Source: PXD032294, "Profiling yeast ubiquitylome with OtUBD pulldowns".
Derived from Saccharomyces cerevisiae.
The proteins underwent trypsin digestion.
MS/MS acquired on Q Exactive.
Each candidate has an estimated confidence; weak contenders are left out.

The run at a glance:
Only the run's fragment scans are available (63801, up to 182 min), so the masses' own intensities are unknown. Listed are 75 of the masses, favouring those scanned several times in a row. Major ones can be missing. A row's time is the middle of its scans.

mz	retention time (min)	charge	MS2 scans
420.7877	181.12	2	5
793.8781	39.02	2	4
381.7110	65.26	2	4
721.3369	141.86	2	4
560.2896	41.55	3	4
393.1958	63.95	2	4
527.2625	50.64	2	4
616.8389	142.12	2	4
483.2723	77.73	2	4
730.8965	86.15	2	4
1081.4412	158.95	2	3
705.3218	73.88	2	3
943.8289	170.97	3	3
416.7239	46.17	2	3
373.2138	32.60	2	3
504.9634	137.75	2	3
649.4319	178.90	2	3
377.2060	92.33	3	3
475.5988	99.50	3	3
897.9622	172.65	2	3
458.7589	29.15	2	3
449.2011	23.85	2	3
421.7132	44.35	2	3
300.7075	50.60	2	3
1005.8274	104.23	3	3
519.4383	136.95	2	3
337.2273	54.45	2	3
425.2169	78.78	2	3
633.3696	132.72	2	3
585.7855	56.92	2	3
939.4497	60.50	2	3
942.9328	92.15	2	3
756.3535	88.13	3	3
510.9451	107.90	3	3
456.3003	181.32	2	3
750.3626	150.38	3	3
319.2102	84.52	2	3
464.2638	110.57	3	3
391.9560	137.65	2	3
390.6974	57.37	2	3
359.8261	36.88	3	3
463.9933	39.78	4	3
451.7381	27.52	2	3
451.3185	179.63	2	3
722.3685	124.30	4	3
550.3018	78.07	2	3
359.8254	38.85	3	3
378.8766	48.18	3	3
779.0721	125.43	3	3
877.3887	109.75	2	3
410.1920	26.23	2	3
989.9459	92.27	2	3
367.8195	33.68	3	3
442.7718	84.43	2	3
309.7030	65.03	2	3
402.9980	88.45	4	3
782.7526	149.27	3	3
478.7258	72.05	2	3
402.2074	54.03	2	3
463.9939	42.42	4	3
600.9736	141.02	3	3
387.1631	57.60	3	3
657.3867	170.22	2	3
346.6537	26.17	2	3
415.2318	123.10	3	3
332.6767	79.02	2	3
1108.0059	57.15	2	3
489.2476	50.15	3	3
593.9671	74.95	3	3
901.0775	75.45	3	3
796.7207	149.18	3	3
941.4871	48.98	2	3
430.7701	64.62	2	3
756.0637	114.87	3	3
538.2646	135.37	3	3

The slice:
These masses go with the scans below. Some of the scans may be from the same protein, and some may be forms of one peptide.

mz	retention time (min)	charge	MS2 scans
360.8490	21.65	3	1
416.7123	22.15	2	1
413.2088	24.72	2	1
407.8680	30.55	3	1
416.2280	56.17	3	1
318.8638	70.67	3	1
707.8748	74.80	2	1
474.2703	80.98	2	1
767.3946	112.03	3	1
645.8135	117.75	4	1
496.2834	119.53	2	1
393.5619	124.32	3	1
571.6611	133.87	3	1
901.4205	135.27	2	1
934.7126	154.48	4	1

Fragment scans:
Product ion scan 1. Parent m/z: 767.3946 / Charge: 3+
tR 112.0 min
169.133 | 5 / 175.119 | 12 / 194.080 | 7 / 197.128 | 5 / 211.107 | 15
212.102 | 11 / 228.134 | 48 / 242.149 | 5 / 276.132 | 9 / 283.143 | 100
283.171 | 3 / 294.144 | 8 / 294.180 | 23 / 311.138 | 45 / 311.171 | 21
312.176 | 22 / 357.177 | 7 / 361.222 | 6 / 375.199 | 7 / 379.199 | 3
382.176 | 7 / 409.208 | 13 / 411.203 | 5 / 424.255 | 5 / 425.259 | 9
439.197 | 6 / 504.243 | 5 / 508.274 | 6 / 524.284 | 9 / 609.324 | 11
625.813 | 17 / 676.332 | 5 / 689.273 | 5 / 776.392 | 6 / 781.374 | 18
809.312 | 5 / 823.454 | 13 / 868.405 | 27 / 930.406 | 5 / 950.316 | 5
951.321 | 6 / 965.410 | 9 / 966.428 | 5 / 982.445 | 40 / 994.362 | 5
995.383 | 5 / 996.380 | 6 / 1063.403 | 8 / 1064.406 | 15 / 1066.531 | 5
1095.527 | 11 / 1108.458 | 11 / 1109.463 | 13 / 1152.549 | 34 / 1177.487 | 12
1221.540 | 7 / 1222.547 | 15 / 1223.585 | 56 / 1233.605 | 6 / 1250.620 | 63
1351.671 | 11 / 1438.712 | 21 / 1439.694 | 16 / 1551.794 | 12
Sequences that fit:
- VQFSTSVLSTPSNEGNNLIHR	99%
From: S-methylmethionine permease 1 (MMP1, Q12372)
Identified fragments: 1250.620 -> y(11) | 228.134 -> b(2) | 312.176 -> y(2) | 1438.712 -> y(13) | 625.813 -> y(11)++ | 211.107 -> b(2)-NH3 | 823.454 -> y(7) | 175.119 -> y(1) | 1551.794 -> y(14) | 1351.671 -> y(12) | 425.259 -> y(3) | 375.199 -> b(3) | 776.392 -> y(14)++ | 1233.605 -> y(11)-NH3 | 676.332 -> y(12)++ | 1066.531 -> y(9)

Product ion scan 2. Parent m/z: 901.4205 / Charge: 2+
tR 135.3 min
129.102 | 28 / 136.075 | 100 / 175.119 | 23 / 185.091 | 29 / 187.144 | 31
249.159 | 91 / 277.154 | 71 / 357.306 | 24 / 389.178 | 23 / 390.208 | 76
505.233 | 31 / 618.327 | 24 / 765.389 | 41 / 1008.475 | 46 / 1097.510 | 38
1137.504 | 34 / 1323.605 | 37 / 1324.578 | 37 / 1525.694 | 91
Sequences that fit:
- YITTWENEFLDSQR	99%
From: Pre-mRNA-splicing factor 8 (PRP8, P33334)
Identified fragments: 136.075 -> imm(Y) | 249.159 -> a(2) | 1525.694 -> y(12) | 390.208 -> y(3) | 277.154 -> b(2) | 1008.475 -> y(8) | 765.389 -> y(6) | 1323.605 -> y(10) | 1137.504 -> y(9) | 505.233 -> y(4) | 618.327 -> y(5) | 175.119 -> y(1)

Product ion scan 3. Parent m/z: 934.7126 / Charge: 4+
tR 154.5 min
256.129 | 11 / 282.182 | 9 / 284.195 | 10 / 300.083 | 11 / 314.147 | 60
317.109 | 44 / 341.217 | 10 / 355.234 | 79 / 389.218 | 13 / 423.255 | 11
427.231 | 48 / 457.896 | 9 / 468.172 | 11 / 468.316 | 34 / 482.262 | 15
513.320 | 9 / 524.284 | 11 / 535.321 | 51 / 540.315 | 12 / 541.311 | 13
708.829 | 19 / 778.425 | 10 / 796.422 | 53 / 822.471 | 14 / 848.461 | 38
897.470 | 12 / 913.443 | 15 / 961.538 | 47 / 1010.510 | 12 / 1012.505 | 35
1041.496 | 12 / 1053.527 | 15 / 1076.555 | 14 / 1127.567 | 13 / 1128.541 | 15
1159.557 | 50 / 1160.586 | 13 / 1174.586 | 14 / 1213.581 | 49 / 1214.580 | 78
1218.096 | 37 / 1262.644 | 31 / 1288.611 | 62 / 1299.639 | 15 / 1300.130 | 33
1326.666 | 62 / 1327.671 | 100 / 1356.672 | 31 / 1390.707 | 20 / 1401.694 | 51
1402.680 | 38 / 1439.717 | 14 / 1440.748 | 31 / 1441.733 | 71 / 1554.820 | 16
Sequences that fit:
- NDSPAIQEGLLYSELSEEEKIQWDLANQPYKK	90%
From: S-methylmethionine permease 1 (MMP1, Q12372)
Identified fragments: 314.147 -> internal ANQ | 535.321 -> y(4) | 427.231 -> internal LANQ | 961.538 -> y(8) | 317.109 -> b(3) | 848.461 -> y(7) | 1218.096 -> y(20)++ | 1300.130 -> y(21)++ iso1 | 1262.644 -> y(10) | 1390.707 -> y(11) | 1053.527 -> y(17)++ | 1299.639 -> y(21)++ | 1076.555 -> y(9) | 1174.586 -> y(19)++ | 389.218 -> y(6)++ | 300.083 -> b(3)-NH3 | 256.129 -> internal SPA | 468.172 -> b(5)-NH3 | 284.195 -> internal GLL | 282.182 -> internal PAI

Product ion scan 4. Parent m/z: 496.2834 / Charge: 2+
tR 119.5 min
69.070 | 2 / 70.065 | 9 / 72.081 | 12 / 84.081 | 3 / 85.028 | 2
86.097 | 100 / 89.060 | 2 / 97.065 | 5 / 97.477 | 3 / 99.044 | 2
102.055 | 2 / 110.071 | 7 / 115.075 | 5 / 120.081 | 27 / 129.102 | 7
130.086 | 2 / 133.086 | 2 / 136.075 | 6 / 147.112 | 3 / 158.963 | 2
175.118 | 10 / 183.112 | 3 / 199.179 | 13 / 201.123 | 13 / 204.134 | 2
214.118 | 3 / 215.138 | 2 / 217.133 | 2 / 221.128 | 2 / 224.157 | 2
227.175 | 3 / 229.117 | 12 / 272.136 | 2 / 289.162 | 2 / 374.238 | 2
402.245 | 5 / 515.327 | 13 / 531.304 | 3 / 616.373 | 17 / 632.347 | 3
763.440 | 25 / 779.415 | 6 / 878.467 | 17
Sequences that fit:
- IDFTLLNR	99%
From: Pre-mRNA-splicing factor 8 (PRP8, P33334)
Identified fragments: 86.097 -> imm(L/I) | 120.081 -> imm(F) | 763.440 -> y(6) | 616.373 -> y(5) | 878.467 -> y(7) | 199.179 -> internal LL-CO | 201.123 -> a(2) | 515.327 -> y(4) | 229.117 -> b(2) | 175.118 -> y(1) | 402.245 -> y(3) | 227.175 -> internal LL | 289.162 -> y(2) | 215.138 -> internal TL | 272.136 -> y(2)-NH3

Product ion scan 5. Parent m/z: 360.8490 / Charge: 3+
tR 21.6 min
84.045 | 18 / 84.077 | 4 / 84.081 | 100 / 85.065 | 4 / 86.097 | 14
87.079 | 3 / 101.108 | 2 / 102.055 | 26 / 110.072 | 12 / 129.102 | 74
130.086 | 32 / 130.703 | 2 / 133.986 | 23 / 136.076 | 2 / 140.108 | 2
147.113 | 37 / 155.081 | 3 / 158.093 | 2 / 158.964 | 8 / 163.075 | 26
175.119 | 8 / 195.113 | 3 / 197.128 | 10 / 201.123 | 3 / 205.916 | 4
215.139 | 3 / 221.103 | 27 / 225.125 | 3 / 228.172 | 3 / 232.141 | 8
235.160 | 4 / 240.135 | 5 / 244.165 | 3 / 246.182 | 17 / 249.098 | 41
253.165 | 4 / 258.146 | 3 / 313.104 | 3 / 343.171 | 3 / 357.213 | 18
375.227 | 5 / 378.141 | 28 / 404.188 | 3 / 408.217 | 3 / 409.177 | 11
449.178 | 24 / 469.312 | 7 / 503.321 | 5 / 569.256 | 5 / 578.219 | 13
Sequences that fit:
- (pyro)-QHEAEKEVK	99%
From: Cell division control protein 48 (CDC48, P25694)
Identified fragments: 84.081 -> imm(K-NH3) | 129.102 -> y(1)-H2O | 249.098 -> b(2) | 147.113 -> y(1) | 130.086 -> y(1)-NH3 | 378.141 -> b(3) | 221.103 -> a(2) | 102.055 -> imm(E) | 449.178 -> b(4) | 84.045 -> a(1) | 357.213 -> y(3)-H2O | 246.182 -> y(2) | 578.219 -> b(5) | 110.072 -> imm(H) | 409.177 -> b(7)-H2O++ | 375.227 -> y(3) | 503.321 -> y(4) | 240.135 -> internal EK-H2O | 228.172 -> y(2)-H2O | 258.146 -> internal EK | 101.108 -> imm(K)

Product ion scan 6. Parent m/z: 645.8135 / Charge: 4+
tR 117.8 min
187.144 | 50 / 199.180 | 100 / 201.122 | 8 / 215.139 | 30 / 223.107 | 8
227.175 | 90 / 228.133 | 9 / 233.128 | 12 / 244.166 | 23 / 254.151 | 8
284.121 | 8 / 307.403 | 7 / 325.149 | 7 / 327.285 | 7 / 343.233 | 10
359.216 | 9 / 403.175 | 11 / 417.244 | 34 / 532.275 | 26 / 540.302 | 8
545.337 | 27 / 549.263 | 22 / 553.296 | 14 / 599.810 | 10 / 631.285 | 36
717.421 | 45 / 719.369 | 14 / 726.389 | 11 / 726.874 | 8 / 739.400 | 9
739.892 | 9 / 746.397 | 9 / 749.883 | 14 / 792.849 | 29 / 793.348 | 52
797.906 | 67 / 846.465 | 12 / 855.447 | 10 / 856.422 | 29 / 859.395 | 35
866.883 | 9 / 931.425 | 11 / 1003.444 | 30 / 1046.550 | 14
Sequences that fit:
- RMDIDLDSGHSLEDFEATKLER selected as M+3	90%
From: S-methylmethionine permease 1 (MMP1, Q12372)
Identified fragments: 793.348 -> b(14)++ iso1 | 717.421 -> y(6) | 631.285 -> b(5) | 859.395 -> b(7) | 417.244 -> y(3) | 1003.444 -> b(9) | 792.849 -> b(14)++ | 545.337 -> y(4) | 719.369 -> y(12)++ | 846.465 -> y(7) | 403.175 -> b(3) | 343.233 -> internal TKL | 359.216 -> y(6)++

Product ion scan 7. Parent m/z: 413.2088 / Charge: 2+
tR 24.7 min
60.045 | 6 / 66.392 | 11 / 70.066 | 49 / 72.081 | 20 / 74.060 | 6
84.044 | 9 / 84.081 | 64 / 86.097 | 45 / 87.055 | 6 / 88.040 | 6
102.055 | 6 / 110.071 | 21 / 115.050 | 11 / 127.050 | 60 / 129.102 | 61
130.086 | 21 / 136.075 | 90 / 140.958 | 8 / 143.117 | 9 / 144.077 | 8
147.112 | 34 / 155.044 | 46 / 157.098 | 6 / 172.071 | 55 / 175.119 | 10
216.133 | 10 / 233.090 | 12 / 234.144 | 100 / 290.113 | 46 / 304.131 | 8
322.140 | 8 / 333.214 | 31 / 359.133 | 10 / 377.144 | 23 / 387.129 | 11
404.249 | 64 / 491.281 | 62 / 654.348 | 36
Sequences that fit:
- GNYSAVSK	99%
From: Rho GDP-dissociation inhibitor (RDI1, Q12434)
Identified fragments: 234.144 -> y(2) | 136.075 -> imm(Y) | 404.249 -> y(4) | 84.081 -> imm(K-NH3) | 491.281 -> y(5) | 129.102 -> y(1)-H2O | 172.071 -> b(2) | 155.044 -> b(2)-NH3 | 654.348 -> y(6) | 147.112 -> y(1) | 333.214 -> y(3) | 130.086 -> y(1)-NH3 | 72.081 -> imm(V) | 216.133 -> y(2)-H2O | 304.131 -> internal YSA-H2O | 144.077 -> a(2) | 322.140 -> internal YSA | 87.055 -> imm(N) | 60.045 -> imm(S)

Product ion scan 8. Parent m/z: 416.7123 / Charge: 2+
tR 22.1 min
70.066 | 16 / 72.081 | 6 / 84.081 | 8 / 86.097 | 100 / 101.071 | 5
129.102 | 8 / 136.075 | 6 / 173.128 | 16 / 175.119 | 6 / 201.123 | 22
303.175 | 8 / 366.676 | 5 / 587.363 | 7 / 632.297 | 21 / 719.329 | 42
Sequences that fit:
- ISAEEQR	98%
From: Mannosyltransferase KTR6 (KTR6, P54070)
Identified fragments: 86.097 -> imm(L/I) | 719.329 -> y(6) | 201.123 -> b(2) | 632.297 -> y(5) | 173.128 -> a(2) | 303.175 -> y(2) | 175.119 -> y(1) | 101.071 -> imm(Q)

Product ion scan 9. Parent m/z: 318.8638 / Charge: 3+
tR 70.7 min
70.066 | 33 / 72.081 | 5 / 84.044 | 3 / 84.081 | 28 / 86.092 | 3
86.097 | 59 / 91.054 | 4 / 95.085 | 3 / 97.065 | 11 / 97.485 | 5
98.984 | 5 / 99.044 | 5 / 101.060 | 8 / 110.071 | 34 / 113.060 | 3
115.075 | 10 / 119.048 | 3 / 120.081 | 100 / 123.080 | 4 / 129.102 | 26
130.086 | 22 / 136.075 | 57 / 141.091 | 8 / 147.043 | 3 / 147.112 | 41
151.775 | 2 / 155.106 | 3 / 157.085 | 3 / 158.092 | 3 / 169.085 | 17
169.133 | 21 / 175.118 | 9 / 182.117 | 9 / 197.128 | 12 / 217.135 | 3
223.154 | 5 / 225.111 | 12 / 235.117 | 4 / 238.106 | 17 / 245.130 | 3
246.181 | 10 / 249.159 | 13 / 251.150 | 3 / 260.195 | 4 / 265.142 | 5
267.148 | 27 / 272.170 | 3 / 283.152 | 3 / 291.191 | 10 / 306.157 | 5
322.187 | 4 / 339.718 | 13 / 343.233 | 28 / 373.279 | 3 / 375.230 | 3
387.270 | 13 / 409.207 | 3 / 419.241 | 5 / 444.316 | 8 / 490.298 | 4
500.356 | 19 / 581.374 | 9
Sequences that fit:
- YLPHAILK	99%
From: Pre-mRNA-splicing factor 8 (PRP8, P33334)
Identified fragments: 86.097 -> imm(L/I) | 136.075 -> imm(Y) | 147.112 -> y(1) | 110.071 -> imm(H) | 70.066 -> imm(P) | 84.081 -> imm(K-NH3) | 129.102 -> y(1)-H2O | 130.086 -> y(1)-NH3 | 339.718 -> y(6)++ | 249.159 -> a(2) | 291.191 -> y(5)++ | 581.374 -> y(5) | 444.316 -> y(4) | 306.157 -> internal PHA | 419.241 -> internal LPHA | 260.195 -> y(2) | 322.187 -> internal HAI | 373.279 -> y(3)

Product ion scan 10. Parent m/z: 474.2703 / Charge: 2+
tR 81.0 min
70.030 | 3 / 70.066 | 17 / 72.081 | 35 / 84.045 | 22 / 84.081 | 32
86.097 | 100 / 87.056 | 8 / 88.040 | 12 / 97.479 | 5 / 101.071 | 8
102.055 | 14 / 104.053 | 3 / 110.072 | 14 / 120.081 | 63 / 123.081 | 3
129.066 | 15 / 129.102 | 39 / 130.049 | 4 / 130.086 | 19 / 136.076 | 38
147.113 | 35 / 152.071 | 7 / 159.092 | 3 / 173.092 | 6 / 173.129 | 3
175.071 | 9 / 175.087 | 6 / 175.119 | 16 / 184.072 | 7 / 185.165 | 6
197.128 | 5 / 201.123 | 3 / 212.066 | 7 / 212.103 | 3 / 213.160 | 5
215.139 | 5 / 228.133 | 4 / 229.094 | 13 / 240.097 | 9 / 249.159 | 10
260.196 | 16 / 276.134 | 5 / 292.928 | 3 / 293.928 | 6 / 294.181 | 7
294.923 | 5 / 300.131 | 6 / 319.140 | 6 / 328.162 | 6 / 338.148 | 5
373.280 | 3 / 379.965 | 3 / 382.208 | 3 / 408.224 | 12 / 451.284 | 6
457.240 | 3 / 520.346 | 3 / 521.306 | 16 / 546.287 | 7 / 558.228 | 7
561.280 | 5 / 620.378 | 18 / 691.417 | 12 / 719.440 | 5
Sequences that fit:
- NNVVINFK	99%
From: Pre-mRNA-splicing factor 8 (PRP8, P33334)
Identified fragments: 86.097 -> imm(L/I) | 120.081 -> imm(F) | 129.102 -> y(1)-H2O | 72.081 -> imm(V) | 147.113 -> y(1) | 84.081 -> imm(K-NH3) | 130.086 -> y(1)-NH3 | 620.378 -> y(5) | 521.306 -> y(4) | 229.094 -> b(2) | 408.224 -> y(3) | 87.056 -> a(1) | 294.181 -> y(2) | 212.066 -> b(2)-NH3 | 328.162 -> b(3) | 185.165 -> internal VI-CO | 719.440 -> y(6) | 213.160 -> internal VI | 228.133 -> internal IN

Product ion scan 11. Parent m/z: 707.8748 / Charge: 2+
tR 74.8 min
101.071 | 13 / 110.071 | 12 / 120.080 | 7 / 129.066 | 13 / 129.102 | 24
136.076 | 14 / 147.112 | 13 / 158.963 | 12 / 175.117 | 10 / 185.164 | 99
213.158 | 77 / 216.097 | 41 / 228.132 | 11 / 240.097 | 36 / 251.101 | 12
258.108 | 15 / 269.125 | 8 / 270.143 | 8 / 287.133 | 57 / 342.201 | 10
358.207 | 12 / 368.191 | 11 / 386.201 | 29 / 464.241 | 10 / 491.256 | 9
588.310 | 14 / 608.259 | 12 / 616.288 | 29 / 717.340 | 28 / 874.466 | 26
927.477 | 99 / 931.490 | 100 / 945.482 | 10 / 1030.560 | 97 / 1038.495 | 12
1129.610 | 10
Sequences that fit: no reliable match

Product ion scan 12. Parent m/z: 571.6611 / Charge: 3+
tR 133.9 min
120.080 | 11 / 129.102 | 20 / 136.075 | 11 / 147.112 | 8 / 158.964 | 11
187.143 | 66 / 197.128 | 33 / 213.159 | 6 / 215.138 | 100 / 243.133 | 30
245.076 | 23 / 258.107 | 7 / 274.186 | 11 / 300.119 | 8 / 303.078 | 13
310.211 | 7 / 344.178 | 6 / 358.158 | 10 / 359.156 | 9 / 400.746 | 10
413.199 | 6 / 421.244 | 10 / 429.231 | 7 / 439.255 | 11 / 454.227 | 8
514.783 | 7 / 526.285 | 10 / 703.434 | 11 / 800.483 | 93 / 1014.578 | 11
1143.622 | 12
Sequences that fit:
- EIITIEDVPSDILKK	90%
From: Protein MON2 (MON2, P48563)
Identified fragments: 215.138 -> a(2) | 800.483 -> y(7) | 197.128 -> internal VP | 243.133 -> b(2) | 245.076 -> internal ED | 129.102 -> y(1)-H2O | 1143.622 -> y(10) | 439.255 -> b(4)-H2O | 1014.578 -> y(9) | 703.434 -> y(6) | 400.746 -> y(7)++ | 358.158 -> internal IED | 526.285 -> internal PSDIL | 147.112 -> y(1) | 300.119 -> internal PSD | 429.231 -> internal SDIL | 413.199 -> internal PSDI | 344.178 -> internal TIE

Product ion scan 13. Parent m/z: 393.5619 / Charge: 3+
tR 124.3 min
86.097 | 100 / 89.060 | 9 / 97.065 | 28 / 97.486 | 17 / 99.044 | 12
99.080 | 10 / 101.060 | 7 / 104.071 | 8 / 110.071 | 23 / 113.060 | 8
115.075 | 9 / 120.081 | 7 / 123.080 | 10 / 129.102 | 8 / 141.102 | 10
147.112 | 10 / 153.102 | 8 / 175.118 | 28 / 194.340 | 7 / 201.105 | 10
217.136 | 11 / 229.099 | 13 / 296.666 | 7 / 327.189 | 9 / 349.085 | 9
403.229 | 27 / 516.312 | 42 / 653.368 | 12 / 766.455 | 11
Sequences that fit:
- APMILHILDR	99%
From: Transcription initiation factor TFIID subunit 2 (TAF2, P23255)
Identified fragments: 86.097 -> imm(L/I) | 516.312 -> y(4) | 175.118 -> y(1) | 403.229 -> y(3) | 110.071 -> imm(H) | 229.099 -> internal PM | 653.368 -> y(5) | 766.455 -> y(6) | 141.102 -> a(2) | 201.105 -> internal PM-CO | 327.189 -> y(5)++

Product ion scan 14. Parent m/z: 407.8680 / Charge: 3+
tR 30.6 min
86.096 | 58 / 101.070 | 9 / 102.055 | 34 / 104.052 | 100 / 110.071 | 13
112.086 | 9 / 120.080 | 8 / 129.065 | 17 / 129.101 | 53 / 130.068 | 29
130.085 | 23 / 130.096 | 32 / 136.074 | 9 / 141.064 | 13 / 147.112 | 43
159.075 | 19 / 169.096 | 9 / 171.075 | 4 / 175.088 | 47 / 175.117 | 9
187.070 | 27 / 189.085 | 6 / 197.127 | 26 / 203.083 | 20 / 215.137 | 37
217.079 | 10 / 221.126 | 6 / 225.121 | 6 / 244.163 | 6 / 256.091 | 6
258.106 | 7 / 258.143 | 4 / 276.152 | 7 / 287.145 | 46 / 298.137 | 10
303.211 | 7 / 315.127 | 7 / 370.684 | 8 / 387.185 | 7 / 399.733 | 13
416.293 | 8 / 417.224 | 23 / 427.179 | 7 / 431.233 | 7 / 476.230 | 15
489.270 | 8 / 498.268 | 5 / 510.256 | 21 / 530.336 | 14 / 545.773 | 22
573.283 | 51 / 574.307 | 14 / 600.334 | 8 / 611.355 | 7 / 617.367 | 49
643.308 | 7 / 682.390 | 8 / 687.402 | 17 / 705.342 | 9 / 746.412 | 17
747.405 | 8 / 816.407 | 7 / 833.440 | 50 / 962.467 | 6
Sequences that fit:
- MAGESESNLRK	99%
From: Cell division control protein 48 (CDC48, P25694)
Identified fragments: 104.052 -> imm(M) | 86.096 -> imm(L/I) | 129.101 -> y(1)-H2O | 833.440 -> y(7) | 617.367 -> y(5) | 175.088 -> a(2) | 147.112 -> y(1) | 102.055 -> imm(E) | 187.070 -> internal GE | 417.224 -> y(7)++ | 130.085 -> y(1)-NH3 | 545.773 -> y(10)++ | 510.256 -> y(9)++ | 203.083 -> b(2) | 159.075 -> internal GE-CO | 746.412 -> y(6) | 129.065 -> internal AG | 530.336 -> y(4) | 217.079 -> internal ES | 101.070 -> internal AG-CO | 112.086 -> imm(R-NH3) | 416.293 -> y(3) | 816.407 -> y(7)-NH3 | 303.211 -> y(2) | 258.106 -> internal AGE | 189.085 -> internal ES-CO

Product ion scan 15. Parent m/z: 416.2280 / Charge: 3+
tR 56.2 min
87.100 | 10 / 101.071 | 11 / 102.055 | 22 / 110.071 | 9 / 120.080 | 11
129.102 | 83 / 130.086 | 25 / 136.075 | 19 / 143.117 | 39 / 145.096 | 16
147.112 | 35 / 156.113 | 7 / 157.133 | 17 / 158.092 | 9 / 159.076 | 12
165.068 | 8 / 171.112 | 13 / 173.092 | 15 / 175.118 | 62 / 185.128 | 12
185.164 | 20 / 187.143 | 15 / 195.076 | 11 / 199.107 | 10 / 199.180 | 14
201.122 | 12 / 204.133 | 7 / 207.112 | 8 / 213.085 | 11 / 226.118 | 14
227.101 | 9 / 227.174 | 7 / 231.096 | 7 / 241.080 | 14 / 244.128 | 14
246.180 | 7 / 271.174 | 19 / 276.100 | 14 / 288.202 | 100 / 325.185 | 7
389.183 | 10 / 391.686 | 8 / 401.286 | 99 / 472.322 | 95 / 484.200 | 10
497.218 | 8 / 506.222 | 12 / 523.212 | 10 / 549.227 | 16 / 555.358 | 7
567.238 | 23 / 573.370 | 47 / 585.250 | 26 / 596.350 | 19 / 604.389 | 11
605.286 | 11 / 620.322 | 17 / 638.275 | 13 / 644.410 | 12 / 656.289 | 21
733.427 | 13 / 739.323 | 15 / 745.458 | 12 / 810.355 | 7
Sequences that fit:
- EEDKTATAILR	99%
From: Cell division control protein 48 (CDC48, P25694)
Identified fragments: 288.202 -> y(2) | 401.286 -> y(3) | 472.322 -> y(4) | 175.118 -> y(1) | 573.370 -> y(5) | 585.250 -> b(5)-H2O | 102.055 -> a(1) | 656.289 -> b(6)-H2O | 271.174 -> y(2)-NH3 | 157.133 -> internal AI-CO | 145.096 -> internal TA-CO | 173.092 -> internal TA | 244.128 -> internal DK | 199.180 -> internal IL-CO | 241.080 -> b(2)-H2O | 745.458 -> y(7) | 185.128 -> internal AI | 644.410 -> y(6) | 484.200 -> b(4)-H2O | 158.092 -> y(1)-NH3 | 227.174 -> internal IL | 555.358 -> y(5)-H2O | 231.096 -> a(2)

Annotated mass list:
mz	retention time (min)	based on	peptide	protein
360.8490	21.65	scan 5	(pyro)-QHEAEKEVK	CDC48
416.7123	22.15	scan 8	ISAEEQR	KTR6
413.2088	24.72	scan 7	GNYSAVSK	RDI1
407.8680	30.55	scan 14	MAGESESNLRK	CDC48
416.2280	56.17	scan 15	EEDKTATAILR	CDC48
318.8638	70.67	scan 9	YLPHAILK	PRP8
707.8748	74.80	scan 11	unassigned	-
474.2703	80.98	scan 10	NNVVINFK	PRP8
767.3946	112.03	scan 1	VQFSTSVLSTPSNEGNNLIHR	MMP1
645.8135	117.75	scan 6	RMDIDLDSGHSLEDFEATKLER selected as M+3	MMP1
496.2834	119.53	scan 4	IDFTLLNR	PRP8
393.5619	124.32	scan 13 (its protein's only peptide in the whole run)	APMILHILDR	TAF2 (rests on one peptide)
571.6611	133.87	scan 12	EIITIEDVPSDILKK	MON2
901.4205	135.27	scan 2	YITTWENEFLDSQR	PRP8
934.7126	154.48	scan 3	NDSPAIQEGLLYSELSEEEKIQWDLANQPYKK	MMP1

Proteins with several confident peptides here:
- Scans 1, 3 and 6: 3 peptides of S-methylmethionine permease 1 (MMP1, Q12372). These scans cover residues 12-32, 40-71 and 541-562 of its 583 residues.
- Scans 2, 4, 9 and 10: 4 peptides of Pre-mRNA-splicing factor 8 (PRP8, P33334). These scans cover residues 167-174, 1061-1068, 1086-1093 and 1443-1456 of its 2413 residues.
- Scans 5, 14 and 15: 3 peptides of Cell division control protein 48 (CDC48, P25694). These scans cover residues 18-28, 288-298 and 718-726 of its 835 residues.